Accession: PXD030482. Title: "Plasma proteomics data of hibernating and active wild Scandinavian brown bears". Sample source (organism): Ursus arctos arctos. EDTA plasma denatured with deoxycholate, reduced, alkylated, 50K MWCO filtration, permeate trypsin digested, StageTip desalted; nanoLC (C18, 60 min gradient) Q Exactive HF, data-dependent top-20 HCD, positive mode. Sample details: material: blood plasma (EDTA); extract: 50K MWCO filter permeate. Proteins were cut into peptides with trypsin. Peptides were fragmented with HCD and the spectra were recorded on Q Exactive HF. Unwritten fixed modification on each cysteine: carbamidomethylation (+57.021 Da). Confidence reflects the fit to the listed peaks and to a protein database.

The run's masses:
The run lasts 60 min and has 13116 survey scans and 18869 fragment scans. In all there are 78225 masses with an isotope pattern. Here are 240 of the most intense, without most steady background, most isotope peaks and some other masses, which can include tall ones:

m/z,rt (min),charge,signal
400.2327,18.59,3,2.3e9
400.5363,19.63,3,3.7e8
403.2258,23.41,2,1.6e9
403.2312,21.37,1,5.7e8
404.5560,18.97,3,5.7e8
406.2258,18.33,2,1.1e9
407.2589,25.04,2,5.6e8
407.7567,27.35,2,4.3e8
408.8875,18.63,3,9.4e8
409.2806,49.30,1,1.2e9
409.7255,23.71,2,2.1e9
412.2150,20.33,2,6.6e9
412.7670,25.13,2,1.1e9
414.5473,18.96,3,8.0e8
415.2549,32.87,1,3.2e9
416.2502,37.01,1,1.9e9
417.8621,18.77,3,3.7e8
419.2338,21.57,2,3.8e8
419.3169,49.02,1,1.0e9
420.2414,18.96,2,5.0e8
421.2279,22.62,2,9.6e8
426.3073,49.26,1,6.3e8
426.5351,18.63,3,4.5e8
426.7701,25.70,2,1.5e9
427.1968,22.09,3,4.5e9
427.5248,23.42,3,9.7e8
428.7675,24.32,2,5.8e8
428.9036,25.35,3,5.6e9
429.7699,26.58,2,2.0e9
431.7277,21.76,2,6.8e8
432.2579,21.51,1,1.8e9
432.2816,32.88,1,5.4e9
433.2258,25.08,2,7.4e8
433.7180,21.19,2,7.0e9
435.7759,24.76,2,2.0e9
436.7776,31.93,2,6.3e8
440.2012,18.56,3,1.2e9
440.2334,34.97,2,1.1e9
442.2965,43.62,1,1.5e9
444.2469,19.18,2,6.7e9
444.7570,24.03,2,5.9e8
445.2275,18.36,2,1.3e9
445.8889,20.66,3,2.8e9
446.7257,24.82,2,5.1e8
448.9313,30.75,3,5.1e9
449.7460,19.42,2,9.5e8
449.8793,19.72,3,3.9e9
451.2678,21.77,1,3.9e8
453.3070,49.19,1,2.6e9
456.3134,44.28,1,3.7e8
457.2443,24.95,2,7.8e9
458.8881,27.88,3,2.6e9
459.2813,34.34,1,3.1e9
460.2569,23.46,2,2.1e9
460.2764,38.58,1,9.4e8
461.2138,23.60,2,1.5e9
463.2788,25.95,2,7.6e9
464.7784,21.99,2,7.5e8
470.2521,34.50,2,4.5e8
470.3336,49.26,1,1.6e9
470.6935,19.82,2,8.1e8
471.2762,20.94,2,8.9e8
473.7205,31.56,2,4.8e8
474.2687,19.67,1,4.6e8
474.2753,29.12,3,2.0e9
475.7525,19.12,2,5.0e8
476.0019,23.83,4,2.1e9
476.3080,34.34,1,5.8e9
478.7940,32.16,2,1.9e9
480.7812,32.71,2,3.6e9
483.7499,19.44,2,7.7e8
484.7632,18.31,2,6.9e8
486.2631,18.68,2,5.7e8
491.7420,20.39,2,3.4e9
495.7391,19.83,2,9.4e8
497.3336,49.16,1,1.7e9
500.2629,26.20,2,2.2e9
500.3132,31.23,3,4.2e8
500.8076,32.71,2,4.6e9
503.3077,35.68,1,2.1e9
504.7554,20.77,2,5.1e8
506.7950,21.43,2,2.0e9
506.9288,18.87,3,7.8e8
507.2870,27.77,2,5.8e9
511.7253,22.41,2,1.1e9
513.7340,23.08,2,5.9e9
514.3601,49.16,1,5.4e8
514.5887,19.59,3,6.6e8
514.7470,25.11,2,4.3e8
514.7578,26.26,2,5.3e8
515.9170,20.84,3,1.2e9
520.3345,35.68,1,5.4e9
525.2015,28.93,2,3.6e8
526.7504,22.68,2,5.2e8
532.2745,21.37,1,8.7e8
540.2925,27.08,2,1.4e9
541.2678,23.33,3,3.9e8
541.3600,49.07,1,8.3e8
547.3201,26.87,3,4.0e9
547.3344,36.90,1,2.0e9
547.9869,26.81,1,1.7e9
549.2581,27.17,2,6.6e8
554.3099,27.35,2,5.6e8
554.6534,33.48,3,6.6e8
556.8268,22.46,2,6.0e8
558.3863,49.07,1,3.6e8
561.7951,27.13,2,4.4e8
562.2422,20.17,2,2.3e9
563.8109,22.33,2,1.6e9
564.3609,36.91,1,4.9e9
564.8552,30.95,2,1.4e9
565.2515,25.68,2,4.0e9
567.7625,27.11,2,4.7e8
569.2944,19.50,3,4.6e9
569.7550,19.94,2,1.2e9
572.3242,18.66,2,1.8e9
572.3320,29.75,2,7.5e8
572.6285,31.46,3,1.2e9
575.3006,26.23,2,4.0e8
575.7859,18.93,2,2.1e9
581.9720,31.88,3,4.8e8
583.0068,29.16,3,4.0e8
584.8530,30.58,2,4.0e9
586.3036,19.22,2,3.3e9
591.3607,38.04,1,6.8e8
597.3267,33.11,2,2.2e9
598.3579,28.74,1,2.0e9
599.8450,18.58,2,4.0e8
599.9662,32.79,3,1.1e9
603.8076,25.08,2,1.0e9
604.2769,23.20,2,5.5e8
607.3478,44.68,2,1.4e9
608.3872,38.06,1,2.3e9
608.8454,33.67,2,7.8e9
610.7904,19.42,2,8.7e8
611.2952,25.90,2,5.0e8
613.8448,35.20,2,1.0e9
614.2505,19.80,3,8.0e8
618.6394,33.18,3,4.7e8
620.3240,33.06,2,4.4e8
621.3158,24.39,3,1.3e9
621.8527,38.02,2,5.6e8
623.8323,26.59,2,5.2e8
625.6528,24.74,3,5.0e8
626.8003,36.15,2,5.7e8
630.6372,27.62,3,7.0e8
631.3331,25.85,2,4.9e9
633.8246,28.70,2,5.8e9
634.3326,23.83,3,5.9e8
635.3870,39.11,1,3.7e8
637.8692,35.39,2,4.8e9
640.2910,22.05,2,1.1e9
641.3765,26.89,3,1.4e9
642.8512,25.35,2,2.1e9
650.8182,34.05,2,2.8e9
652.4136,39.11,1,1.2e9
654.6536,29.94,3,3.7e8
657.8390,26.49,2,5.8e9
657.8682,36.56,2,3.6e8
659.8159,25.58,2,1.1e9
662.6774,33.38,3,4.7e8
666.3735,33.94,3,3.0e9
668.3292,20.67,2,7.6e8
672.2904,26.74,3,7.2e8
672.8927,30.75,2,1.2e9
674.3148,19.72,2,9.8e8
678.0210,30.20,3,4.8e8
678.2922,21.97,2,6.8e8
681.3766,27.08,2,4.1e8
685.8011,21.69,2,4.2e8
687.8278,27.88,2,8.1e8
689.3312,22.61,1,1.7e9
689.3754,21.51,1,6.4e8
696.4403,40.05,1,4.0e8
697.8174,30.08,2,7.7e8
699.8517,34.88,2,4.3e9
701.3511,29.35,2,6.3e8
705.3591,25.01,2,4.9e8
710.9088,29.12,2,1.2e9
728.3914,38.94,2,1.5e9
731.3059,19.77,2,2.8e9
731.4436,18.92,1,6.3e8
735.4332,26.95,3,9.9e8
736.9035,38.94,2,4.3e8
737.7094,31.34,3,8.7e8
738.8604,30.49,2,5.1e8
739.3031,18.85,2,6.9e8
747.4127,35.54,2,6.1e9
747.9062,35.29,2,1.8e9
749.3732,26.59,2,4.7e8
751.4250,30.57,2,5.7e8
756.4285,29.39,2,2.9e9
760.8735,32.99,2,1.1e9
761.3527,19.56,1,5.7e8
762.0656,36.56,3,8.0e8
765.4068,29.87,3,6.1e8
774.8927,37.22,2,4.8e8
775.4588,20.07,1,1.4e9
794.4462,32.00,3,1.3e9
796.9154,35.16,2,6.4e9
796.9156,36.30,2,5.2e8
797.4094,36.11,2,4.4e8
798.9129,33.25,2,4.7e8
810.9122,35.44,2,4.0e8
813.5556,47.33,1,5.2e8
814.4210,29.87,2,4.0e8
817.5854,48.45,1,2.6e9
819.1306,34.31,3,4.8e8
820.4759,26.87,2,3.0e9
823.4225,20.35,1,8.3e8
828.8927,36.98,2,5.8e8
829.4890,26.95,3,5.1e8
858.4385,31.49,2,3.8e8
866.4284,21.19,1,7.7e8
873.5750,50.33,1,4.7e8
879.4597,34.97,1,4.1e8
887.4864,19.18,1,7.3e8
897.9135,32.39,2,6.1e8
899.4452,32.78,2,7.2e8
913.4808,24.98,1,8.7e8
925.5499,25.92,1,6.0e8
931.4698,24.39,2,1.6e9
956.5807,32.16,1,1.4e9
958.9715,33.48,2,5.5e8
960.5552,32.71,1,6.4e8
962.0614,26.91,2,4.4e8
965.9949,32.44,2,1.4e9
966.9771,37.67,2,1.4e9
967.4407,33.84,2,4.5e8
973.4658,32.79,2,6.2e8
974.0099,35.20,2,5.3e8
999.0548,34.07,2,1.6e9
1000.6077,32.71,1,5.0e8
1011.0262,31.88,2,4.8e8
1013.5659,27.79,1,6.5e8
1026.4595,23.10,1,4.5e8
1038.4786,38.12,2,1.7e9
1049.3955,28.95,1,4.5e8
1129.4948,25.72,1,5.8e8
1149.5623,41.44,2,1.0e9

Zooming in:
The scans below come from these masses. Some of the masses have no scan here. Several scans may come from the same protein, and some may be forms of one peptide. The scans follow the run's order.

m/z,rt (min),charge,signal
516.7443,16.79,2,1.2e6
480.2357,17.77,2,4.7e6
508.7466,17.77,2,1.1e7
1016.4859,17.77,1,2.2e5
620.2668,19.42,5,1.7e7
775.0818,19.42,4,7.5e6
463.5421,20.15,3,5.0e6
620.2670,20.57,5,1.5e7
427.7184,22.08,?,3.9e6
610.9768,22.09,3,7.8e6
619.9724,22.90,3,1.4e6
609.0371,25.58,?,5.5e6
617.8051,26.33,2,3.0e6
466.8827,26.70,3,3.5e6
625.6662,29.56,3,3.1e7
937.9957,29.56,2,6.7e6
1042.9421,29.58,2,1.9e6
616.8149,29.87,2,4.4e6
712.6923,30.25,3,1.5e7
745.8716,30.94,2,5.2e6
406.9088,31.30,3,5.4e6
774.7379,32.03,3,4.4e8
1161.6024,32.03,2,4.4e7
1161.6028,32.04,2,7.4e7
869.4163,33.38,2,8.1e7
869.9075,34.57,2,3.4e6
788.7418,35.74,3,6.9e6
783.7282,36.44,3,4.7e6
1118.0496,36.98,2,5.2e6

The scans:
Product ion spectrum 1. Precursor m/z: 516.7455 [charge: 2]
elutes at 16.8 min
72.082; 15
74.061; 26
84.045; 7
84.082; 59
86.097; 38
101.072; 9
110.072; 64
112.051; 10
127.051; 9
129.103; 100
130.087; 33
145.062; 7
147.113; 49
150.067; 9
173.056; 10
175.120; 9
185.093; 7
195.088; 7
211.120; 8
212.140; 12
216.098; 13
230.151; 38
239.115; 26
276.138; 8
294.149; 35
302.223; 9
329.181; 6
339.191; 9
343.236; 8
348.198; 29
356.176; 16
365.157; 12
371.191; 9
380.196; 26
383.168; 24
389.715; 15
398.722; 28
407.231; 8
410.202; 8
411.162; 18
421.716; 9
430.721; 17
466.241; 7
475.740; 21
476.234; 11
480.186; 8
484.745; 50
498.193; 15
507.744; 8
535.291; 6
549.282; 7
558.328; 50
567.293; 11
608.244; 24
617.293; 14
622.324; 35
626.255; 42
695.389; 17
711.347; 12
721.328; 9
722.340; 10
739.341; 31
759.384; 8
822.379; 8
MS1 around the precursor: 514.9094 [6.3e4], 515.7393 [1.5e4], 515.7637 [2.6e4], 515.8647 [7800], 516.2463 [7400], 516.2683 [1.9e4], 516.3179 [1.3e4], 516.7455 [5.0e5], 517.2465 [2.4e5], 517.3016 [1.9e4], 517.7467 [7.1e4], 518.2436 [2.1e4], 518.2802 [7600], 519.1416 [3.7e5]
Potential peptides:
  GDTHSQIM[Oxidation]K [99%]
Protein: Alpha-1-antitrypsin (LOC103669781, A0A384CND2, Ursus maritimus)
Peaks accounted for: 74.06 -> imm(T); 84.05 -> imm(Q-NH3); 84.08 -> imm(K-NH3); 86.10 -> imm(L/I); 101.07 -> imm(Q); 110.07 -> imm(H); 129.10 -> y(1)-H2O; 130.09 -> y(1)-NH3; 145.06 -> a(2); 147.11 -> y(1); 173.06 -> b(2); 211.12 -> TH-CO internal; 216.10 -> SQ internal; 230.15 -> y(2)-CH4SO; 239.12 -> TH internal; 276.14 -> y(2)-H2O; 294.15 -> y(2); 329.18 -> SQI internal; 343.24 -> y(3)-CH4SO; 348.20 -> y(6)-CH4SO^2+; 371.19 -> y(6)-H2O^2+; 380.20 -> y(6)^2+; 383.17 -> a(4); 398.72 -> y(7)-CH4SO^2+; 407.23 -> y(3); 411.16 -> b(4); 421.72 -> y(7)-H2O^2+; 430.72 -> y(7)^2+; 466.24 -> HSQI internal; 480.19 -> b(5)-H2O; 484.75 -> parent-CH4SO^2+; 498.19 -> b(5); 507.74 -> parent-H2O^2+; 535.29 -> y(4); 558.33 -> y(5)-CH4SO; 608.24 -> b(6)-H2O; 622.32 -> y(5); 626.26 -> b(6); 695.39 -> y(6)-CH4SO; 711.35 -> a(7); 721.33 -> b(7)-H2O; 739.34 -> b(7); 759.38 -> y(6); 822.38 -> b(8)-CH4SO

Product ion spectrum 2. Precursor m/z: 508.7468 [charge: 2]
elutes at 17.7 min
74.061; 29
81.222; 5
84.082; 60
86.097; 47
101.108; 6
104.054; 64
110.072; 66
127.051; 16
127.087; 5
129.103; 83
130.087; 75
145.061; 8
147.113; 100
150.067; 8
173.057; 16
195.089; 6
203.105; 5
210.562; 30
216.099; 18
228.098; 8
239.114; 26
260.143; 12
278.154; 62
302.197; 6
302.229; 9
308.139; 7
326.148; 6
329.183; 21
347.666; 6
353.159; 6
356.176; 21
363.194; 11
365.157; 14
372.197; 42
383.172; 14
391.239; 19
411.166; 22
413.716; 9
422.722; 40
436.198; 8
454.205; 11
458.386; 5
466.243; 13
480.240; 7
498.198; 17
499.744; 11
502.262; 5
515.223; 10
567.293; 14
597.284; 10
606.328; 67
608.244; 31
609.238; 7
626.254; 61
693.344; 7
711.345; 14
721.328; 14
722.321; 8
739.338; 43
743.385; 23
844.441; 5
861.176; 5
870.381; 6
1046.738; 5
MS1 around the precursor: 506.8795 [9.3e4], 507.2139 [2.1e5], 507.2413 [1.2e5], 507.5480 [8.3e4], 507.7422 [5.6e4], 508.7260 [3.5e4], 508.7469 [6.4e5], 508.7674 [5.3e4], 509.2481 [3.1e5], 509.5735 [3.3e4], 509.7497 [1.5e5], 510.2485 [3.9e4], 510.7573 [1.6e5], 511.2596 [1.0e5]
Against scan 1, the neutral mass is about 16.00 Da lighter. Shared peaks include that scan's b(2), b(4), b(5), b(6), b(7) and y(1). Shifted by that mass, divided by the ion's charge: that scan's y(2) to 278.15, y(3) to 391.24, y(5) to 606.33, y(6) to 743.39, y(6)^2+ to 372.20.
Potential peptides:
  GDTHSQIMK [99%]
Protein: Alpha-1-antitrypsin (LOC103669781, A0A384CND2, Ursus maritimus)
Peaks accounted for: 74.06 -> imm(T); 84.08 -> imm(K-NH3); 86.10 -> imm(L/I); 101.11 -> imm(K); 104.05 -> imm(M); 110.07 -> imm(H); 129.10 -> y(1)-H2O; 130.09 -> y(1)-NH3; 145.06 -> a(2); 147.11 -> y(1); 173.06 -> b(2); 216.10 -> SQ internal; 239.11 -> TH internal; 260.14 -> y(2)-H2O; 278.15 -> y(2); 308.14 -> THS-H2O internal; 326.15 -> THS internal; 329.18 -> SQI internal; 353.16 -> HSQ internal; 363.19 -> y(6)-H2O^2+; 372.20 -> y(6)^2+; 383.17 -> a(4); 391.24 -> y(3); 411.17 -> b(4); 413.72 -> y(7)-H2O^2+; 422.72 -> y(7)^2+; 454.21 -> THSQ internal; 466.24 -> HSQI internal; 480.24 -> y(8)^2+; 498.20 -> b(5); 499.74 -> parent-H2O^2+; 606.33 -> y(5); 608.24 -> b(6)-H2O; 609.24 -> b(6)-NH3; 626.25 -> b(6); 711.35 -> a(7); 721.33 -> b(7)-H2O; 722.32 -> b(7)-NH3; 739.34 -> b(7); 743.39 -> y(6); 844.44 -> y(7); 870.38 -> b(8)

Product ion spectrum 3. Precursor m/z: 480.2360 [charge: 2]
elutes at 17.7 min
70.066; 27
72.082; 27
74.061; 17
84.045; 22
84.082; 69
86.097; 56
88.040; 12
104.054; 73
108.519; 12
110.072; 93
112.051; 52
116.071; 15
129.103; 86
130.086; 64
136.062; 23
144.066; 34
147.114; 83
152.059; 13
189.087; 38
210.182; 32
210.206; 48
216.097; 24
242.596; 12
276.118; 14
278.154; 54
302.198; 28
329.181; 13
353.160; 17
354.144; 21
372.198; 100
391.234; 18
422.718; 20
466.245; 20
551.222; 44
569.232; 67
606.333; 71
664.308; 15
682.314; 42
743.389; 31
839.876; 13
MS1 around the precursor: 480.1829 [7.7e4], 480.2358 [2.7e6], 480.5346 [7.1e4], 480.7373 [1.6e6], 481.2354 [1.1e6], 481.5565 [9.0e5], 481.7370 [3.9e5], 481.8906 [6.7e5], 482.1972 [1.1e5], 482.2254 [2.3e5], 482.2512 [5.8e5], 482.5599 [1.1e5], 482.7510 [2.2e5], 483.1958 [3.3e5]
Compared with scan 2, this peptide measures about 57.02 Da lighter. The two peak together, so the shorter may have broken off the longer in the ion source. Shared peaks include that scan's y(1), y(2), y(3), y(5), y(6), y(6)^2+ and y(7)^2+. Moved by the same mass: that scan's b(4) to 354.14 (b(3) here), b(6) to 569.23 (b(5) here), b(7) to 682.31 (b(6) here).
Potential peptides:
  DTHSQIMK [99%]
Protein: Alpha-1-antitrypsin (LOC103669781, A0A384CND2, Ursus maritimus)
Peaks accounted for: 74.06 -> imm(T); 84.05 -> imm(Q-NH3); 84.08 -> imm(K-NH3); 86.10 -> imm(L/I); 88.04 -> a(1); 104.05 -> imm(M); 110.07 -> imm(H); 129.10 -> y(1)-H2O; 130.09 -> y(1)-NH3; 147.11 -> y(1); 189.09 -> a(2); 216.10 -> SQ internal; 276.12 -> b(5)-H2O^2+; 278.15 -> y(2); 329.18 -> SQI internal; 353.16 -> HSQ internal; 354.14 -> b(3); 372.20 -> y(6)^2+; 391.23 -> y(3); 422.72 -> y(7)^2+; 466.25 -> HSQI internal; 551.22 -> b(5)-H2O; 569.23 -> b(5); 606.33 -> y(5); 664.31 -> b(6)-H2O; 682.31 -> b(6); 743.39 -> y(6)

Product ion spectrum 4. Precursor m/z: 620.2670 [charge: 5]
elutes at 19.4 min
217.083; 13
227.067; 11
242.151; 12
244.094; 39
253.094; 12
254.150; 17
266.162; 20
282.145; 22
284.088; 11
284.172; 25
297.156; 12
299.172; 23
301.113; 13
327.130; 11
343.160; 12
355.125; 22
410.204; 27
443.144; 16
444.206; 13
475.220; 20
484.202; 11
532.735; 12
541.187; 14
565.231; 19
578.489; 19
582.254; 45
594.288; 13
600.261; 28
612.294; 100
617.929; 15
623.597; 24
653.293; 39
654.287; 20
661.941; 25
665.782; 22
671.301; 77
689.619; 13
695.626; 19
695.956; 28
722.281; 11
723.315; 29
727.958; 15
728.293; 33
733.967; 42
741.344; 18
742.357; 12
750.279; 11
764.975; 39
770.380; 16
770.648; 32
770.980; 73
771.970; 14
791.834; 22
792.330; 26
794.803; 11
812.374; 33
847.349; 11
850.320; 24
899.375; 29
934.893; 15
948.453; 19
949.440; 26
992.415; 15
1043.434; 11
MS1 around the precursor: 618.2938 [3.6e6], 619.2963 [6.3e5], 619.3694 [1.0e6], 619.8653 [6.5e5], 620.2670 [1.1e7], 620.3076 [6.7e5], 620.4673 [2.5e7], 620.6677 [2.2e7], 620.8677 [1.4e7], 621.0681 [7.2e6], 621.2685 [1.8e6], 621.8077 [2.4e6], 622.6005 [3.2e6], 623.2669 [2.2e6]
Potential peptides:
  EGLQGDAVQDTDASQHDHEDHAEPACHK [99%]
Protein: Alpha-1-antitrypsin (LOC103669781, A0A384CND2, Ursus maritimus)
Peaks accounted for: 217.08 -> DT internal; 242.15 -> LQ internal; 244.09 -> QD internal; 253.09 -> HD internal; 266.16 -> y(2)-H2O; 282.15 -> b(3)-H2O; 284.17 -> y(2); 299.17 -> GLQ internal; 343.16 -> VQD internal; 410.20 -> b(4)-H2O; 444.21 -> y(3); 475.22 -> y(8)^2+; 532.74 -> y(9)^2+; 582.25 -> b(6)-H2O; 600.26 -> b(6); 612.29 -> y(5); 623.60 -> y(16)^3+; 653.29 -> b(7)-H2O; 661.94 -> y(17)^3+; 665.78 -> y(11)^2+; 671.30 -> b(7); 695.63 -> y(18)^3+; 695.96 -> y(18)^3+ isotope; 733.97 -> y(19)^3+; 741.34 -> y(6); 770.38 -> b(8); 791.83 -> y(13)^2+; 792.33 -> y(13)^2+ isotope; 812.37 -> y(7); 847.35 -> y(14)-NH3^2+; 899.38 -> y(15)^2+; 934.89 -> y(16)^2+; 949.44 -> y(8); 992.42 -> y(17)^2+

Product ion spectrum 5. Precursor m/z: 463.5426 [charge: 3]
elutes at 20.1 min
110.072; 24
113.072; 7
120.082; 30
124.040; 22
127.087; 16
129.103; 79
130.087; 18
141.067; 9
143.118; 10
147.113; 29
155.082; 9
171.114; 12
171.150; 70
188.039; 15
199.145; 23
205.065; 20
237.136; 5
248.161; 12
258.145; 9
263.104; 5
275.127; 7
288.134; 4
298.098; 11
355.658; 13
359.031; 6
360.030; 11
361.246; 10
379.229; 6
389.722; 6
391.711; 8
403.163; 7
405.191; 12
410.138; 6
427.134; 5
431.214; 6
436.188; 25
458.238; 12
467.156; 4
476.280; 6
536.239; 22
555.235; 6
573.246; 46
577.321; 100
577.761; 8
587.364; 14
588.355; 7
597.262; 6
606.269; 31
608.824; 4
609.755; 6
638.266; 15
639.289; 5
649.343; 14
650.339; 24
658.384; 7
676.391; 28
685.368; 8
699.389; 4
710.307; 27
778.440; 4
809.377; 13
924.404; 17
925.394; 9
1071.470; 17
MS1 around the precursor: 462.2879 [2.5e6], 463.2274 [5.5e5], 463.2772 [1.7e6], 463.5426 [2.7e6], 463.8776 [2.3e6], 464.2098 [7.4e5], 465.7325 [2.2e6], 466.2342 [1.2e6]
Potential peptides:
  LGM[Oxidation]FDVHHCEK [99%]
Protein: Alpha-1-antitrypsin (LOC103669781, A0A384CND2, Ursus maritimus)
Peaks accounted for: 110.07 -> imm(H); 120.08 -> imm(F); 129.10 -> y(1)-H2O; 130.09 -> y(1)-NH3; 143.12 -> a(2); 147.11 -> y(1); 171.11 -> b(2); 258.15 -> y(2)-H2O; 355.66 -> y(5)^2+; 405.19 -> y(6)^2+; 410.14 -> M[Oxidation]FD internal; 436.19 -> y(3); 536.24 -> y(8)^2+; 555.24 -> y(4)-H2O; 573.25 -> y(4); 577.76 -> y(9)-CH4SO^2+; 606.27 -> y(10)-CH4SO^2+; 609.76 -> y(9)^2+; 638.27 -> y(10)^2+; 710.31 -> y(5); 809.38 -> y(6); 924.40 -> y(7); 1071.47 -> y(8)

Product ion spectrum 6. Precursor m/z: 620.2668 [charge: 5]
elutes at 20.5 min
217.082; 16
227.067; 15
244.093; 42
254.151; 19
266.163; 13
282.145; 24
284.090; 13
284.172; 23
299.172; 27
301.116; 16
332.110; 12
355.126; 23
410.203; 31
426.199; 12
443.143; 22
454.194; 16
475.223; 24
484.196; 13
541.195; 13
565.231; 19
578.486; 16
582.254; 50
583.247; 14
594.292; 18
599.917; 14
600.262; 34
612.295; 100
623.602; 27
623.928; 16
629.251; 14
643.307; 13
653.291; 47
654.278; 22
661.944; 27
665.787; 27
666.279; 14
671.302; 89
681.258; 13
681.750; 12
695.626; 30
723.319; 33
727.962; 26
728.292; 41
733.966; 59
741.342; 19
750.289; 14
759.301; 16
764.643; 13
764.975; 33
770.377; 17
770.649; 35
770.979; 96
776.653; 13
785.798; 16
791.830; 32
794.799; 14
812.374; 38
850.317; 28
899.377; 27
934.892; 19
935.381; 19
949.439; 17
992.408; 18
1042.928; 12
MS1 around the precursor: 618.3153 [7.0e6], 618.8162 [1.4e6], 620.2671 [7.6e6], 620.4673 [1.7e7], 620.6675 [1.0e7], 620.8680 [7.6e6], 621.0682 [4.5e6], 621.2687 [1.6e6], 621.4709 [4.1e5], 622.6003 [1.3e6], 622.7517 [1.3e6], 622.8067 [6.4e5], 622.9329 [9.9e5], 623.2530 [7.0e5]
The same precursor as scan 4. The peaks in common include scan 4's y(13)^2+, y(15)^2+, y(16)^2+, y(16)^3+, y(17)^2+, y(17)^3+, y(18)^3+ and y(19)^3+.
Potential peptides:
  EGLQGDAVQDTDASQHDHEDHAEPACHK [99%]
Protein: Alpha-1-antitrypsin (LOC103669781, A0A384CND2, Ursus maritimus)
Peaks accounted for: 217.08 -> DT internal; 244.09 -> QD internal; 266.16 -> y(2)-H2O; 282.15 -> b(3)-H2O; 284.17 -> y(2); 299.17 -> GLQ internal; 301.12 -> QGD internal; 332.11 -> DTD internal; 410.20 -> b(4)-H2O; 475.22 -> y(8)^2+; 582.25 -> b(6)-H2O; 583.25 -> b(6)-NH3; 599.92 -> y(15)^3+; 600.26 -> b(6); 612.30 -> y(5); 623.60 -> y(16)^3+; 643.31 -> a(7); 653.29 -> b(7)-H2O; 654.28 -> b(7)-NH3; 661.94 -> y(17)^3+; 665.79 -> y(11)^2+; 671.30 -> b(7); 695.63 -> y(18)^3+; 723.32 -> y(6)-H2O; 733.97 -> y(19)^3+; 741.34 -> y(6); 770.38 -> b(8); 776.65 -> y(20)^3+; 791.83 -> y(13)^2+; 812.37 -> y(7); 899.38 -> y(15)^2+; 934.89 -> y(16)^2+; 949.44 -> y(8); 992.41 -> y(17)^2+; 1042.93 -> y(18)^2+

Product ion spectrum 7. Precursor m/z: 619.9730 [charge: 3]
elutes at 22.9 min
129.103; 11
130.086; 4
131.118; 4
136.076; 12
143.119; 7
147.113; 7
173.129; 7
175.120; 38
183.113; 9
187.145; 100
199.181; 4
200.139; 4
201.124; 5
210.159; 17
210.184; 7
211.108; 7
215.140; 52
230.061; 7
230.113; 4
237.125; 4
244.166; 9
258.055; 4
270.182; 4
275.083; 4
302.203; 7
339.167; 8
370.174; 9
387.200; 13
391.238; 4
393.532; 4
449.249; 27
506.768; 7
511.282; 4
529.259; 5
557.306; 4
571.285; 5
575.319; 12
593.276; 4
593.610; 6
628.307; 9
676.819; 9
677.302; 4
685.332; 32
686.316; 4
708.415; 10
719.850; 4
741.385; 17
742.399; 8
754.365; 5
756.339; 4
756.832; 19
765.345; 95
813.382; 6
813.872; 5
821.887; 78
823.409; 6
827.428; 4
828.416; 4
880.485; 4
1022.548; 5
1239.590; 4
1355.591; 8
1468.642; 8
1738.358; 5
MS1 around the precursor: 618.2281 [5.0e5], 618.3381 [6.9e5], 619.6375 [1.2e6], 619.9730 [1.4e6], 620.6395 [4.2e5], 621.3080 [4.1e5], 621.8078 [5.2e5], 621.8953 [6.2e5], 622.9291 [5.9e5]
Potential peptides: unknown

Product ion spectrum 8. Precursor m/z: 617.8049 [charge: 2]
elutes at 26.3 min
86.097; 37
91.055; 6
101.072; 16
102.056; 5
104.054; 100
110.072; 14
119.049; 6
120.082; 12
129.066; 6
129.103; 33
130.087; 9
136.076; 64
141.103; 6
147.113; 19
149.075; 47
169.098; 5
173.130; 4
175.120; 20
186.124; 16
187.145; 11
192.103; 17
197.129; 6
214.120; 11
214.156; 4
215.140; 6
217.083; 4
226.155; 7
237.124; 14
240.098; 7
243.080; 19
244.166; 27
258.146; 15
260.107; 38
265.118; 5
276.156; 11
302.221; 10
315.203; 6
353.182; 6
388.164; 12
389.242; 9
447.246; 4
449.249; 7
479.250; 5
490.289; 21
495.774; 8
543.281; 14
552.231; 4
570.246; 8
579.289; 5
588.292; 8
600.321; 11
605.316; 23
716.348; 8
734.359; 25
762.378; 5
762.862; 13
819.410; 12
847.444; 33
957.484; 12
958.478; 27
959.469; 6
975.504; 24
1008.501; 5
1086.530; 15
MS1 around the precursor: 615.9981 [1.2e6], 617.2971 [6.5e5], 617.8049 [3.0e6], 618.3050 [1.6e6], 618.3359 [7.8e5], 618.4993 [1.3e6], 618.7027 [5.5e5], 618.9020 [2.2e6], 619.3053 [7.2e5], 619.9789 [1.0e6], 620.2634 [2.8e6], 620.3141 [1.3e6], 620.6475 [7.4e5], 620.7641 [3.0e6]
Potential peptides:
  MQQLEDTLT[Formyl]K [90%]
Protein: Alpha-1-antitrypsin (LOC103669781, A0A384CND2, Ursus maritimus)
Peaks accounted for: 86.10 -> imm(L/I); 101.07 -> imm(Q); 102.06 -> imm(E); 104.05 -> imm(M); 129.10 -> y(1)-H2O; 130.09 -> y(1)-NH3; 147.11 -> y(1); 187.15 -> TL-CO internal; 197.13 -> TL-H2O internal; 215.14 -> TL internal; 217.08 -> DT internal; 243.08 -> b(2)-NH3; 258.15 -> y(2)-H2O; 260.11 -> b(2); 276.16 -> y(2); 388.16 -> b(3); 389.24 -> y(3); 479.25 -> y(8)-H2O^2+; 490.29 -> y(4); 543.28 -> y(9)-H2O^2+; 588.29 -> y(5)-NH3; 605.32 -> y(5); 716.35 -> y(6)-H2O; 734.36 -> y(6); 847.44 -> y(7); 957.48 -> y(8)-H2O; 958.48 -> y(8)-NH3; 975.50 -> y(8); 1086.53 -> y(9)-NH3

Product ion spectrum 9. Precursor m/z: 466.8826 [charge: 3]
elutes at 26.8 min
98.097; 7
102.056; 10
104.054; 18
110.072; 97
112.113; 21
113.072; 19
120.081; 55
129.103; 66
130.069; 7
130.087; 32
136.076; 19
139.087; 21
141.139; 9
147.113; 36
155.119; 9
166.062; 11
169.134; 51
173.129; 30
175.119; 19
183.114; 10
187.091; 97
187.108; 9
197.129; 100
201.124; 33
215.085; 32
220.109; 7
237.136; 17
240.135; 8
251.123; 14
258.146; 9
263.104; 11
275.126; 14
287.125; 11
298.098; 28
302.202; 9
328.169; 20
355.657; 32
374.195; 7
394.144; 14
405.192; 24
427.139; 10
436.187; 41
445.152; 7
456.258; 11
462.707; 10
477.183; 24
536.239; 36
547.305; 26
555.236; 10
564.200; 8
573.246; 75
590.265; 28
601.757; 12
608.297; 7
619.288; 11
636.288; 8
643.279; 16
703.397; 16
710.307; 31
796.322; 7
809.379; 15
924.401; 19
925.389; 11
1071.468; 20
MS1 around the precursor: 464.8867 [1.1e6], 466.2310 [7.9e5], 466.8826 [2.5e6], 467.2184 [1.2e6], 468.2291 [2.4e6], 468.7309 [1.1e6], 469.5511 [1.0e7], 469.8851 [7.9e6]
Compared with scan 5, this peptide measures about 10.02 Da heavier. Recurring here: scan 5's y(4), y(5), y(5)^2+, y(6), y(6)^2+, y(7), y(8) and y(8)^2+.
Potential peptides:
  [Delta:H(2)C(2)]-LGMFDVHHCEK [70%]
Protein: Alpha-1-antitrypsin (LOC103669781, A0A384CND2, Ursus maritimus), if the peptide is right
Peaks accounted for: 102.06 -> imm(E); 104.05 -> imm(M); 110.07 -> imm(H); 112.11 -> a(1); 120.08 -> imm(F); 129.10 -> y(1)-H2O; 130.07 -> y(2)-NH3^2+; 130.09 -> y(1)-NH3; 147.11 -> y(1); 169.13 -> a(2); 197.13 -> b(2); 237.14 -> VH internal; 258.15 -> y(2)-H2O; 263.10 -> FD internal; 275.13 -> HH internal; 287.13 -> y(4)^2+; 298.10 -> HC internal; 328.17 -> b(3); 355.66 -> y(5)^2+; 374.20 -> VHH internal; 394.14 -> MFD internal; 405.19 -> y(6)^2+; 427.14 -> HCE internal; 436.19 -> y(3); 462.71 -> y(7)^2+; 536.24 -> y(8)^2+; 555.24 -> y(4)-H2O; 564.20 -> HHCE internal; 573.25 -> y(4); 590.27 -> b(5); 601.76 -> y(9)^2+; 710.31 -> y(5); 809.38 -> y(6); 924.40 -> y(7); 1071.47 -> y(8)

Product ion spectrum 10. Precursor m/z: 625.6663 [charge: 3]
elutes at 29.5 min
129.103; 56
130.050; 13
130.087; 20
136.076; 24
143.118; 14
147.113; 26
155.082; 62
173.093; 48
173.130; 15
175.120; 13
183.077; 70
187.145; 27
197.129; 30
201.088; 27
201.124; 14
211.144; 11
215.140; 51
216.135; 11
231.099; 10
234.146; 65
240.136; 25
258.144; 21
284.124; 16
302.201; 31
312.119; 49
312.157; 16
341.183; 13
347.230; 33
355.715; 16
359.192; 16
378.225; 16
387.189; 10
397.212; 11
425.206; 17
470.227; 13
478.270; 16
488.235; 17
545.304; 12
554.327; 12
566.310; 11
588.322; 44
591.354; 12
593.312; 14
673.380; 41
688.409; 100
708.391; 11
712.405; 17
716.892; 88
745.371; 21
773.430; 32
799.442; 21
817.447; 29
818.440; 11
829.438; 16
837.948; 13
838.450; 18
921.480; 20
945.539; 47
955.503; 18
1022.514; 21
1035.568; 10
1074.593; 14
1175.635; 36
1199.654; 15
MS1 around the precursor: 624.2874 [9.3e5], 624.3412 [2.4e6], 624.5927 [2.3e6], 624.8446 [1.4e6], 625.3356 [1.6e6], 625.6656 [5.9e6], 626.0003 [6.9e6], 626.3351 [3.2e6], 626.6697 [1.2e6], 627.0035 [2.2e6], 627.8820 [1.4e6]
Potential peptides:
  EAELSGITEKEPLMLSK [99%]
Protein: Alpha-1-antitrypsin (LOC103669781, A0A384CND2, Ursus maritimus)
Peaks accounted for: 129.10 -> y(1)-H2O; 130.09 -> y(1)-NH3; 147.11 -> y(1); 173.09 -> a(2); 173.13 -> LS-CO internal; 183.08 -> b(2)-H2O; 187.15 -> IT-CO internal; 197.13 -> IT-H2O internal; 201.09 -> b(2); 201.12 -> LS internal; 211.14 -> PL internal; 215.14 -> IT internal; 216.14 -> y(2)-H2O; 231.10 -> TE internal; 234.15 -> y(2); 240.14 -> EK-H2O internal; 258.14 -> EK internal; 312.12 -> b(3)-H2O; 341.18 -> TEK-H2O internal; 347.23 -> y(3); 359.19 -> TEK internal; 387.19 -> EKE internal; 425.21 -> b(4)-H2O; 478.27 -> y(4); 488.24 -> TEKE internal; 588.32 -> y(10)^2+; 591.35 -> y(5); 673.38 -> y(12)^2+; 688.41 -> y(6); 716.89 -> y(13)^2+; 773.43 -> y(14)^2+; 799.44 -> y(7)-H2O; 817.45 -> y(7); 829.44 -> y(15)-NH3^2+; 837.95 -> y(15)^2+; 838.45 -> y(15)^2+ isotope; 945.54 -> y(8); 1074.59 -> y(9); 1175.64 -> y(10)

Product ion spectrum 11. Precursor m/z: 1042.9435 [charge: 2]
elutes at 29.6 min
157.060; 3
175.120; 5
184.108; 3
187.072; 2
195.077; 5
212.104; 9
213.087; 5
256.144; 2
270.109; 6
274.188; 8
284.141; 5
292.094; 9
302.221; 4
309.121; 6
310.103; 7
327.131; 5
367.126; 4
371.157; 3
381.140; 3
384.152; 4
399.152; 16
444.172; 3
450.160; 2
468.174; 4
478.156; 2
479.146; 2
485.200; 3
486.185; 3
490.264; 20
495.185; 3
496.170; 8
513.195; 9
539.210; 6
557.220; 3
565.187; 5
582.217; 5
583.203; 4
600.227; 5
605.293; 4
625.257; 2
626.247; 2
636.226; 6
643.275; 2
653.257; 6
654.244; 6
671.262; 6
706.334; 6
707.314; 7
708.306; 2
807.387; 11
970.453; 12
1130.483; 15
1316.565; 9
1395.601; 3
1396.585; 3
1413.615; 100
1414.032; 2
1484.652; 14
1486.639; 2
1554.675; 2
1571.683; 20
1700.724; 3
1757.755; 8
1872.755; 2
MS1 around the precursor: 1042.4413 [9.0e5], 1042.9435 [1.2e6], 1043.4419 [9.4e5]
Potential peptides:
  NPDGESAPWCYTTDSEVR isolated at M+1 [99%]
Protein: Plasminogen (PLG, A0A384BVT0, Ursus maritimus)
Peaks accounted for: 175.12 -> y(1); 184.11 -> a(2); 187.07 -> GE internal; 195.08 -> b(2)-NH3; 212.10 -> b(2); 213.09 -> PD internal; 256.14 -> PW-CO internal; 270.11 -> PDG internal; 274.19 -> y(2); 284.14 -> PW internal; 309.12 -> b(3)-H2O; 310.10 -> b(3)-NH3; 327.13 -> b(3); 367.13 -> b(4)-NH3; 384.15 -> b(4); 399.15 -> PDGE internal; 444.17 -> PWC internal; 485.20 -> a(5); 486.19 -> PDGES internal; 490.26 -> y(4); 495.19 -> b(5)-H2O; 496.17 -> b(5)-NH3; 513.20 -> b(5); 557.22 -> PDGESA internal; 582.22 -> b(6)-H2O; 583.20 -> b(6)-NH3; 600.23 -> b(6); 605.29 -> y(5); 643.28 -> a(7); 653.26 -> b(7)-H2O; 654.24 -> b(7)-NH3; 671.26 -> b(7); 706.33 -> y(6); 707.31 -> y(11)^2+; 807.39 -> y(7); 970.45 -> y(8); 1130.48 -> y(9); 1316.57 -> y(10); 1395.60 -> y(11)-H2O; 1396.59 -> y(11)-NH3; 1413.62 -> y(11); 1484.65 -> y(12); 1554.68 -> y(13)-NH3; 1571.68 -> y(13); 1700.72 -> y(14); 1757.76 -> y(15); 1872.76 -> y(16)

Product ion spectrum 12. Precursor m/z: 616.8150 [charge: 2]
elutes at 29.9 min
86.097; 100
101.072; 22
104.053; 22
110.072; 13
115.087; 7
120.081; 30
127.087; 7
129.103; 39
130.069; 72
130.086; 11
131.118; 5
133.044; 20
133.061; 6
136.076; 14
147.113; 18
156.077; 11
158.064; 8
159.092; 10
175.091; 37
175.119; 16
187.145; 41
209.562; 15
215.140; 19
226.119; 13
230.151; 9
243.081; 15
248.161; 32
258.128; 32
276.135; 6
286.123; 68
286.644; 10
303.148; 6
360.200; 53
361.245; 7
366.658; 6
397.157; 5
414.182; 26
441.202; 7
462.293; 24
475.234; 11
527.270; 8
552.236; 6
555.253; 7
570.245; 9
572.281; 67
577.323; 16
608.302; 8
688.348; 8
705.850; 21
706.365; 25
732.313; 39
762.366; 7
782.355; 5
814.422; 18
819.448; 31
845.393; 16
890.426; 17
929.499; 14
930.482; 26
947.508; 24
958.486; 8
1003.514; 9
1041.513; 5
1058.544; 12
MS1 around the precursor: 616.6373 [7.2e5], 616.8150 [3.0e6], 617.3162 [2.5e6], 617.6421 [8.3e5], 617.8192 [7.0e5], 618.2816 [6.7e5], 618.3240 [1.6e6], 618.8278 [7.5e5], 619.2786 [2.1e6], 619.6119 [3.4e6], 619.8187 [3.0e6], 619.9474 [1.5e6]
Potential peptides:
  [Delta:H(2)C(2)]-MQQLEDTLTK [90%]
Protein: Alpha-1-antitrypsin (LOC103669781, A0A384CND2, Ursus maritimus)
Peaks accounted for: 86.10 -> imm(L/I); 101.07 -> imm(Q); 104.05 -> imm(M); 129.10 -> y(1)-H2O; 130.07 -> a(1); 130.09 -> y(1)-NH3; 147.11 -> y(1); 158.06 -> b(1); 187.15 -> TL-CO internal; 215.14 -> TL internal; 230.15 -> y(2)-H2O; 248.16 -> y(2); 258.13 -> a(2); 286.12 -> b(2); 361.25 -> y(3); 397.16 -> b(3)-NH3; 414.18 -> b(3); 462.29 -> y(4); 527.27 -> b(4); 577.32 -> y(5); 608.30 -> parent-NH3^2+; 688.35 -> y(6)-H2O; 706.37 -> y(6); 819.45 -> y(7); 929.50 -> y(8)-H2O; 930.48 -> y(8)-NH3; 947.51 -> y(8); 1058.54 -> y(9)-NH3

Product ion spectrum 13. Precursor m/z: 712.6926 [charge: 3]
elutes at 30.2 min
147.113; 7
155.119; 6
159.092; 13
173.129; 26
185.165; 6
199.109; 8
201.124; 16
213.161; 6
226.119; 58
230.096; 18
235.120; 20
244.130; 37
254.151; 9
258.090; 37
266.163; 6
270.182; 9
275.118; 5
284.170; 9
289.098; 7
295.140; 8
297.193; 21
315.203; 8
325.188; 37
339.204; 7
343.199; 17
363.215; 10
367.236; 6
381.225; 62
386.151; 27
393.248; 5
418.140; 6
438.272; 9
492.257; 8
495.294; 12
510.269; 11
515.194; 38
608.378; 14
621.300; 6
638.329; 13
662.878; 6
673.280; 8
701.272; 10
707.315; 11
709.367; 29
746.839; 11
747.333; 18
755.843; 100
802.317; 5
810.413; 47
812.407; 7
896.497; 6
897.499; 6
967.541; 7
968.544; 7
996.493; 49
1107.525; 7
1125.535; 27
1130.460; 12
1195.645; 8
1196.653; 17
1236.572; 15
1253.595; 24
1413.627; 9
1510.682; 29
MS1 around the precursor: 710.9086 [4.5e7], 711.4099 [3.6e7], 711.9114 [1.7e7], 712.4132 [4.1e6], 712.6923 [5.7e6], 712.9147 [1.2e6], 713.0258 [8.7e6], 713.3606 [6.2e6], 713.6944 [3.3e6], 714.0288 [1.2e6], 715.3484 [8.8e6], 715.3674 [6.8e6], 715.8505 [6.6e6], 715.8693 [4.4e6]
Potential peptides:
  AATVLGIPCQEWTAQEPHK [99%]
Protein: Plasminogen (PLG, A0A384BVT0, Ursus maritimus)
Peaks accounted for: 147.11 -> y(1); 159.09 -> imm(W); 173.13 -> TV-CO internal; 185.17 -> VL-CO internal; 201.12 -> TV internal; 213.16 -> VL internal; 226.12 -> b(3)-H2O; 230.10 -> PC-CO internal; 235.12 -> PH internal; 244.13 -> b(3); 258.09 -> PC internal; 266.16 -> y(2)-H2O; 270.18 -> VLG internal; 284.17 -> y(2); 289.10 -> CQ internal; 315.20 -> a(4); 325.19 -> b(4)-H2O; 343.20 -> b(4); 363.22 -> y(3)-H2O; 381.23 -> y(3); 386.15 -> PCQ internal; 418.14 -> CQE internal; 438.27 -> b(5)-H2O; 492.26 -> y(4)-H2O; 495.29 -> b(6)-H2O; 510.27 -> y(4); 515.19 -> PCQE internal; 608.38 -> b(7)-H2O; 621.30 -> y(5)-NH3; 638.33 -> y(5); 701.27 -> PCQEW internal; 707.32 -> y(11)^2+; 709.37 -> y(6); 746.84 -> y(12)-H2O^2+; 747.33 -> y(12)-NH3^2+; 755.84 -> y(12)^2+; 802.32 -> PCQEWT internal; 810.41 -> y(7); 996.49 -> y(8); 1107.53 -> y(9)-H2O; 1125.54 -> y(9); 1236.57 -> y(10)-NH3; 1253.60 -> y(10); 1413.63 -> y(11); 1510.68 -> y(12)

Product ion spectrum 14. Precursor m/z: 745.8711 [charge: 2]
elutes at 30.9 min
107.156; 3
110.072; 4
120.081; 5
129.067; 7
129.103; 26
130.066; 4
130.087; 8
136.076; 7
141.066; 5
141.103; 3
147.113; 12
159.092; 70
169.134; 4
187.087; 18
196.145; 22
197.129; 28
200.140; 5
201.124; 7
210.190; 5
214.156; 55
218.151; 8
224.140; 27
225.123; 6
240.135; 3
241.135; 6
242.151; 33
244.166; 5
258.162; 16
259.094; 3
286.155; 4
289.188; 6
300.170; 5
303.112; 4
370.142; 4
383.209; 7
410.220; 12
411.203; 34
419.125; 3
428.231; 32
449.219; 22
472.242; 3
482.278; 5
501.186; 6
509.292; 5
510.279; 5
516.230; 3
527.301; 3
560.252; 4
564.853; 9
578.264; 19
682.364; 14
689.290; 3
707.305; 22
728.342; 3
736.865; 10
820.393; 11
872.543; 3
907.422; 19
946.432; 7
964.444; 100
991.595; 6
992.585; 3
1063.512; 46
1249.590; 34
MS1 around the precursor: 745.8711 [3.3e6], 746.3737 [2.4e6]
Potential peptides:
  QLWVGSIEECAAK [99%]
Protein: Plasminogen (PLG, A0A384BVT0, Ursus maritimus)
Peaks accounted for: 129.10 -> y(1)-H2O; 130.09 -> y(1)-NH3; 147.11 -> y(1); 159.09 -> imm(W); 200.14 -> y(2)-H2O; 201.12 -> y(2)-NH3; 214.16 -> a(2); 218.15 -> y(2); 224.14 -> b(2)-H2O; 225.12 -> b(2)-NH3; 242.15 -> b(2); 258.16 -> WV-CO internal; 259.09 -> EE internal; 286.16 -> WV internal; 289.19 -> y(3); 300.17 -> LW internal; 303.11 -> CAA internal; 410.22 -> b(3)-H2O; 411.20 -> b(3)-NH3; 419.13 -> EEC internal; 428.23 -> b(3); 449.22 -> y(4); 509.29 -> b(4)-H2O; 527.30 -> b(4); 560.25 -> y(5)-H2O; 578.26 -> y(5); 689.29 -> y(6)-H2O; 707.31 -> y(6); 736.87 -> parent-H2O^2+; 820.39 -> y(7); 907.42 -> y(8); 946.43 -> y(9)-H2O; 964.44 -> y(9); 1063.51 -> y(10); 1249.59 -> y(11)

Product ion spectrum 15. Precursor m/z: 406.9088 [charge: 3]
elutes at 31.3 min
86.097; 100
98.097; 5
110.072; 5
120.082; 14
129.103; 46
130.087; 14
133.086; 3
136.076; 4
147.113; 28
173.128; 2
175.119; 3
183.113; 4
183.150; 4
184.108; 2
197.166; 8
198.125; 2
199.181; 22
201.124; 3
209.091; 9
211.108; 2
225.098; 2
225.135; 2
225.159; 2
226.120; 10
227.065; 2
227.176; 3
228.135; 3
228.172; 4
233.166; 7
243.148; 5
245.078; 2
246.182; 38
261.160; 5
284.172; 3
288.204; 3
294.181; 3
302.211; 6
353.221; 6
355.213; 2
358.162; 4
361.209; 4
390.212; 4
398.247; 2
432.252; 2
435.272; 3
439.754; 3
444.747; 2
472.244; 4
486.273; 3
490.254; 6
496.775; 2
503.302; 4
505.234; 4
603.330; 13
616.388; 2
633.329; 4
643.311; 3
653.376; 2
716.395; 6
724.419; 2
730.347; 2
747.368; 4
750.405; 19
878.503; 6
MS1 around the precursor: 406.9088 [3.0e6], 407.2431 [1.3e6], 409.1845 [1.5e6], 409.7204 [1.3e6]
Potential peptides:
  LLNKFLEDVK [99%]
Protein: Alpha-1-antitrypsin (LOC103669781, A0A384CND2, Ursus maritimus)
Peaks accounted for: 86.10 -> imm(L/I); 120.08 -> imm(F); 129.10 -> y(1)-H2O; 130.09 -> y(1)-NH3; 147.11 -> y(1); 199.18 -> a(2); 227.07 -> ED-H2O internal; 227.18 -> b(2); 228.14 -> LN internal; 228.17 -> y(2)-H2O; 233.17 -> FL-CO internal; 243.15 -> NK internal; 245.08 -> ED internal; 246.18 -> y(2); 261.16 -> FL internal; 358.16 -> LED internal; 361.21 -> y(3); 439.75 -> y(7)^2+; 472.24 -> y(4)-H2O; 490.25 -> y(4); 496.78 -> y(8)^2+; 503.30 -> LNKF internal; 505.23 -> FLED internal; 616.39 -> b(5); 750.41 -> y(6); 878.50 -> y(7)

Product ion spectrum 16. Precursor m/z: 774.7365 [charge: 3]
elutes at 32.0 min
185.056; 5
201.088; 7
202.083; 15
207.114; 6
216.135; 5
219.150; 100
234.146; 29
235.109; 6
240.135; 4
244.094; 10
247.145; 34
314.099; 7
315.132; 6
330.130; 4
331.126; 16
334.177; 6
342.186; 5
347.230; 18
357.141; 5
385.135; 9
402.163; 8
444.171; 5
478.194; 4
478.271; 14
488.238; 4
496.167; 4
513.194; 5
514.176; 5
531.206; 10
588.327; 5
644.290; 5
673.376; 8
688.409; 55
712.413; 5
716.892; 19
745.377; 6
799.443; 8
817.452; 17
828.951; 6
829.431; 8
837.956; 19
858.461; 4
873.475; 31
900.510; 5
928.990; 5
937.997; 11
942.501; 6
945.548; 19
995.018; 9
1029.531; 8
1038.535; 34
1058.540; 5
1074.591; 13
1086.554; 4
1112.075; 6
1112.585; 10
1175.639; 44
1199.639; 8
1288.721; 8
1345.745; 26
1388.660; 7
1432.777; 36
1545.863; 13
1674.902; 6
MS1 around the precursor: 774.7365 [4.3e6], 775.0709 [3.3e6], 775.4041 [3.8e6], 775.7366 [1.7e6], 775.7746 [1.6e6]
Against scan 10, this peptide measures about 447.21 Da heavier. The peaks in common include that scan's y(7), y(8), y(9), y(10), y(10)^2+, y(12)^2+, y(13)^2+ and y(15)^2+.
Potential peptides:
  VFSNEAELSGITEKEPLMLSK [99%]
Protein: Alpha-1-antitrypsin (LOC103669781, A0A384CND2, Ursus maritimus)
Peaks accounted for: 201.09 -> EA internal; 202.08 -> SN internal; 207.11 -> FS-CO internal; 216.14 -> y(2)-H2O; 219.15 -> a(2); 234.15 -> y(2); 235.11 -> FS internal; 244.09 -> NE internal; 247.15 -> b(2); 315.13 -> NEA internal; 330.13 -> EAE internal; 331.13 -> SNE internal; 334.18 -> b(3); 342.19 -> PLM internal; 347.23 -> y(3); 402.16 -> SNEA internal; 444.17 -> NEAE internal; 478.19 -> FSNE internal; 478.27 -> y(4); 488.24 -> TEKE internal; 588.33 -> y(10)^2+; 673.38 -> y(12)^2+; 688.41 -> y(6); 716.89 -> y(13)^2+; 799.44 -> y(7)-H2O; 817.45 -> y(7); 828.95 -> y(15)-H2O^2+; 837.96 -> y(15)^2+; 873.48 -> y(16)^2+; 928.99 -> y(17)-H2O^2+; 938.00 -> y(17)^2+; 945.55 -> y(8); 995.02 -> y(18)^2+; 1029.53 -> y(19)-H2O^2+; 1038.54 -> y(19)^2+; 1074.59 -> y(9); 1112.08 -> y(20)^2+; 1112.59 -> y(20)^2+ isotope; 1175.64 -> y(10); 1288.72 -> y(11); 1345.75 -> y(12); 1432.78 -> y(13); 1545.86 -> y(14); 1674.90 -> y(15)

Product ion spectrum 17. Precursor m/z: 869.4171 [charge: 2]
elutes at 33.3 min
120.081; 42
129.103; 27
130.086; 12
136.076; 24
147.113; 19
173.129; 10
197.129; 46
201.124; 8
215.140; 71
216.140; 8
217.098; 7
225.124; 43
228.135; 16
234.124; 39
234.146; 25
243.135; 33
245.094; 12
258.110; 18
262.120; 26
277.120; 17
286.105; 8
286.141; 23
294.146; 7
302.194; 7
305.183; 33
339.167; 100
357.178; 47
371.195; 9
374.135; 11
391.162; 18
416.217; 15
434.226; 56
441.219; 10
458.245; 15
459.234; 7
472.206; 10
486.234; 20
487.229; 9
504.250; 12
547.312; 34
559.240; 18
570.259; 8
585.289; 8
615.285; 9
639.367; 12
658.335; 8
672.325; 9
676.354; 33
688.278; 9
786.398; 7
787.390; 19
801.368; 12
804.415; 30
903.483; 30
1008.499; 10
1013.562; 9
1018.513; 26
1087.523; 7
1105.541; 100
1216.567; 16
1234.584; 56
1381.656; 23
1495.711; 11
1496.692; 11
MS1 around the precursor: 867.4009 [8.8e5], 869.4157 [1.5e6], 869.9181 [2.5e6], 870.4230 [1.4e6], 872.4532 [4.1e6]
Potential peptides:
  ELNFESDVQEIEASK [99%]
Protein: Plasminogen (PLG, A0A384BVT0, Ursus maritimus)
Peaks accounted for: 120.08 -> imm(F); 129.10 -> y(1)-H2O; 130.09 -> y(1)-NH3; 147.11 -> y(1); 215.14 -> a(2); 225.12 -> b(2)-H2O; 228.14 -> LN internal; 234.12 -> NF-CO internal; 234.15 -> y(2); 243.14 -> b(2); 258.11 -> QE internal; 262.12 -> NF internal; 277.12 -> FE internal; 305.18 -> y(3); 339.17 -> b(3)-H2O; 357.18 -> b(3); 371.20 -> QEI internal; 391.16 -> NFE internal; 416.22 -> y(4)-H2O; 434.23 -> y(4); 472.21 -> DVQE internal; 486.23 -> b(4)-H2O; 504.25 -> b(4); 547.31 -> y(5); 615.29 -> b(5)-H2O; 676.35 -> y(6); 786.40 -> y(7)-H2O; 787.39 -> y(7)-NH3; 804.42 -> y(7); 903.48 -> y(8); 1018.51 -> y(9); 1087.52 -> y(10)-H2O; 1105.54 -> y(10); 1216.57 -> y(11)-H2O; 1234.58 -> y(11); 1381.66 -> y(12); 1495.71 -> y(13)

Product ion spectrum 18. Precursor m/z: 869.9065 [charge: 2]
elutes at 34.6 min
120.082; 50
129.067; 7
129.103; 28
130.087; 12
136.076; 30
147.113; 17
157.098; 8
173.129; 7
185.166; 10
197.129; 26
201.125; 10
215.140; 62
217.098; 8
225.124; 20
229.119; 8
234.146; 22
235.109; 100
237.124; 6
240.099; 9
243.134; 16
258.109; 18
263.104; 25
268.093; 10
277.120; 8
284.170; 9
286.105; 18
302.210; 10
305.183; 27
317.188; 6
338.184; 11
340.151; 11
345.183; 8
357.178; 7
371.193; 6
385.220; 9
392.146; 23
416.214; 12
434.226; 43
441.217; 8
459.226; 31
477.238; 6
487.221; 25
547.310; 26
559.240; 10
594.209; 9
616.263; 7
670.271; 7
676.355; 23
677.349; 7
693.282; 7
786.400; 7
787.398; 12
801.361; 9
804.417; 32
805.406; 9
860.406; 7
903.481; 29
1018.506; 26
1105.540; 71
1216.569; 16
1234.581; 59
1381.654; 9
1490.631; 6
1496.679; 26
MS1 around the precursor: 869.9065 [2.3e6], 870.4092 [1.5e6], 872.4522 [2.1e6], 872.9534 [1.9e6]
Relative to scan 17, this peptide measures about 0.98 Da heavier. The peaks in common include scan 17's y(5), y(6), y(7), y(8), y(9), y(10), y(11) and y(12). Shifted by that mass: scan 17's y(13) to 1496.68.
Potential peptides:
  ELN[Deamidated]FESDVQEIEASK [98%]
Protein: Plasminogen (PLG, A0A384BVT0, Ursus maritimus)
Peaks accounted for: 120.08 -> imm(F); 129.10 -> y(1)-H2O; 130.09 -> y(1)-NH3; 147.11 -> y(1); 201.13 -> LN[Deamidated]-CO internal; 215.14 -> a(2); 225.12 -> b(2)-H2O; 229.12 -> LN[Deamidated] internal; 234.15 -> y(2); 235.11 -> N[Deamidated]F-CO internal; 240.10 -> QE-H2O internal; 243.13 -> b(2); 258.11 -> QE internal; 263.10 -> N[Deamidated]F internal; 277.12 -> FE internal; 305.18 -> y(3); 340.15 -> b(3)-H2O; 357.18 -> VQE internal; 371.19 -> QEI internal; 392.15 -> N[Deamidated]FE internal; 416.21 -> y(4)-H2O; 434.23 -> y(4); 487.22 -> b(4)-H2O; 547.31 -> y(5); 616.26 -> b(5)-H2O; 676.36 -> y(6); 786.40 -> y(7)-H2O; 804.42 -> y(7); 903.48 -> y(8); 1018.51 -> y(9); 1105.54 -> y(10); 1216.57 -> y(11)-H2O; 1234.58 -> y(11); 1381.65 -> y(12); 1496.68 -> y(13)

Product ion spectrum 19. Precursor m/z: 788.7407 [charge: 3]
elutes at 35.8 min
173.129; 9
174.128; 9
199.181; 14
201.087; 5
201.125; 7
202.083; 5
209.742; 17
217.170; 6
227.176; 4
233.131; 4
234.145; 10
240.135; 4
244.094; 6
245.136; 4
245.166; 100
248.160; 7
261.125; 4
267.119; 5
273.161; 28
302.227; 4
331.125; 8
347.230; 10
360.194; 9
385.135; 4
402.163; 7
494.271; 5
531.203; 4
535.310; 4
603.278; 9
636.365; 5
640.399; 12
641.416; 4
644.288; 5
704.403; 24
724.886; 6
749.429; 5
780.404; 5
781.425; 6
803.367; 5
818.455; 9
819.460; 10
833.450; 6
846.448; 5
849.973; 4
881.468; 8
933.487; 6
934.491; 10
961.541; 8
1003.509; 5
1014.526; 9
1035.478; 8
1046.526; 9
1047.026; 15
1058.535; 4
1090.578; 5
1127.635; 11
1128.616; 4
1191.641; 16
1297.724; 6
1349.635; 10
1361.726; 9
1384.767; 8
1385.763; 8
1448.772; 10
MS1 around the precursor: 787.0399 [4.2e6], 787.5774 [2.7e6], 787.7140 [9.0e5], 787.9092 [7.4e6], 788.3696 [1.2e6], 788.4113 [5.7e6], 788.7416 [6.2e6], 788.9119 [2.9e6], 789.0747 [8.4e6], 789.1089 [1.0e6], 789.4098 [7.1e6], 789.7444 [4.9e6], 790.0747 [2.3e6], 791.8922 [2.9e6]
Potential peptides:
  [Delta:H(2)C(2)]-VFSNEAELSGITEKEPLM[Oxidation]LSK [80%]
Protein: Alpha-1-antitrypsin (LOC103669781, A0A384CND2, Ursus maritimus), if the peptide is right
Peaks accounted for: 173.13 -> LS-CO internal; 201.09 -> EA internal; 201.13 -> LS internal; 202.08 -> SN internal; 234.15 -> y(2); 244.09 -> NE internal; 245.17 -> a(2); 273.16 -> b(2); 331.13 -> SNE internal; 347.23 -> y(3); 360.19 -> b(3); 402.16 -> SNEA internal; 494.27 -> y(4); 603.28 -> b(5); 704.40 -> y(6); 724.89 -> y(13)^2+; 749.43 -> y(14)-CH4SO^2+; 781.43 -> y(14)^2+; 803.37 -> b(7); 833.45 -> y(7); 881.47 -> y(16)^2+; 961.54 -> y(8); 1014.53 -> y(19)-CH4SO^2+; 1046.53 -> y(19)^2+; 1047.03 -> y(19)^2+ isotope; 1090.58 -> y(9); 1127.64 -> y(10)-CH4SO; 1191.64 -> y(10); 1361.73 -> y(12); 1384.77 -> y(13)-CH4SO; 1385.76 -> y(13)-CH4SO isotope; 1448.77 -> y(13)

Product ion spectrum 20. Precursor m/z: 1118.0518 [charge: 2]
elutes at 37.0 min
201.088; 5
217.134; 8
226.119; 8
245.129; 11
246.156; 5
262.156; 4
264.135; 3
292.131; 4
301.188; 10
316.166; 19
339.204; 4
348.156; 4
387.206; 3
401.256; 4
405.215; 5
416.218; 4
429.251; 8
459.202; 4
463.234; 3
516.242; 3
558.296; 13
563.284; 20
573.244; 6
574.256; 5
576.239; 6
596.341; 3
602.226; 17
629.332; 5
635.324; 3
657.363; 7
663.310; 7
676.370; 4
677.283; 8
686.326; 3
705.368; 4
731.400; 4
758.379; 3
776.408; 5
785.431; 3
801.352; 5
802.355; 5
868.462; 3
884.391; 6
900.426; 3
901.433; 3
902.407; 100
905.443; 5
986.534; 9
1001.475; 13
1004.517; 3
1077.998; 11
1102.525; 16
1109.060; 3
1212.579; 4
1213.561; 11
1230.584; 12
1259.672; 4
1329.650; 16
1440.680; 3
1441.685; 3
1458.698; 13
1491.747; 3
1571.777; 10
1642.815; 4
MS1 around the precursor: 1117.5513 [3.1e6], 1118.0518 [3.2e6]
Potential peptides: no peptide assigned
A peptide near this m/z would explain some peaks: AEFPFALEVQTVPQTCDGPK, charge 2, m/z 1117.55; its peaks: 201.09 -> b(2); 301.19 -> y(3); 348.16 -> b(3); 663.31 -> b(6); 902.41 -> y(8); 905.44 -> b(8); 1001.48 -> y(9); 1102.53 -> y(10); 1230.58 -> y(11); 1329.65 -> y(12); 1458.70 -> y(13); 1571.78 -> y(14); 1642.82 -> y(15)

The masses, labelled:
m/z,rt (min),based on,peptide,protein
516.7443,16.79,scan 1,GDTHSQIM[Oxidation]K,Alpha-1-antitrypsin (A0A384CND2)
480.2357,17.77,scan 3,DTHSQIMK,Alpha-1-antitrypsin (A0A384CND2)
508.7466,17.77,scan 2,GDTHSQIMK,Alpha-1-antitrypsin (A0A384CND2)
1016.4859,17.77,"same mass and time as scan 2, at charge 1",GDTHSQIMK,Alpha-1-antitrypsin (A0A384CND2)
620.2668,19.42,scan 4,EGLQGDAVQDTDASQHDHEDHAEPACHK,Alpha-1-antitrypsin (A0A384CND2)
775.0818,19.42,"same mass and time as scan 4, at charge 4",EGLQGDAVQDTDASQHDHEDHAEPACHK,Alpha-1-antitrypsin (A0A384CND2)
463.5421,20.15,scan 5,LGM[Oxidation]FDVHHCEK,Alpha-1-antitrypsin (A0A384CND2)
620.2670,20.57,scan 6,EGLQGDAVQDTDASQHDHEDHAEPACHK,Alpha-1-antitrypsin (A0A384CND2)
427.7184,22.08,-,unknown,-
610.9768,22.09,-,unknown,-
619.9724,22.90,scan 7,unknown,-
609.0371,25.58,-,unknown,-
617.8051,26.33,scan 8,MQQLEDTLT[Formyl]K,Alpha-1-antitrypsin (A0A384CND2)
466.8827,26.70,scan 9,[Delta:H(2)C(2)]-LGMFDVHHCEK (uncertain),"Alpha-1-antitrypsin (A0A384CND2), if the peptide is right"
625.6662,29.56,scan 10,EAELSGITEKEPLMLSK,Alpha-1-antitrypsin (A0A384CND2)
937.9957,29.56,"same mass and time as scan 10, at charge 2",EAELSGITEKEPLMLSK,Alpha-1-antitrypsin (A0A384CND2)
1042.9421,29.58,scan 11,NPDGESAPWCYTTDSEVR isolated at M+1,PLG
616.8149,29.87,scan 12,[Delta:H(2)C(2)]-MQQLEDTLTK,Alpha-1-antitrypsin (A0A384CND2)
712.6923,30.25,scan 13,AATVLGIPCQEWTAQEPHK,PLG
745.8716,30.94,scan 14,QLWVGSIEECAAK,PLG
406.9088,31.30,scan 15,LLNKFLEDVK,Alpha-1-antitrypsin (A0A384CND2)
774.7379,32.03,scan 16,VFSNEAELSGITEKEPLMLSK,Alpha-1-antitrypsin (A0A384CND2)
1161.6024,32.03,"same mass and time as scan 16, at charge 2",VFSNEAELSGITEKEPLMLSK,Alpha-1-antitrypsin (A0A384CND2)
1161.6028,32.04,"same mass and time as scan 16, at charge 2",VFSNEAELSGITEKEPLMLSK,Alpha-1-antitrypsin (A0A384CND2)
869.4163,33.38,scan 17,ELNFESDVQEIEASK,PLG
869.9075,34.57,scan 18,ELN[Deamidated]FESDVQEIEASK,PLG
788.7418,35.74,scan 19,[Delta:H(2)C(2)]-VFSNEAELSGITEKEPLM[Oxidation]LSK (uncertain),"Alpha-1-antitrypsin (A0A384CND2), if the peptide is right"
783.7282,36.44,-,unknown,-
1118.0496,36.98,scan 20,unknown,-

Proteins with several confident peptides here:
- Scans 1, 2, 3, 4, 5, 6, 8, 10, 12, 15 and 16: 8 peptides of Alpha-1-antitrypsin (LOC103669781, A0A384CND2, Ursus maritimus). These scans cover residues 25-52, 97-105, 153-162, 251-261, 287-296 and 338-358 of its 421 residues. Scans 9 and 19 may belong here too.
- Scans 11, 13, 14, 17 and 18: 4 peptides of Plasminogen (PLG, A0A384BVT0, Ursus maritimus). These scans cover residues 40-52, 326-343, 496-514 and 644-658 of its 812 residues.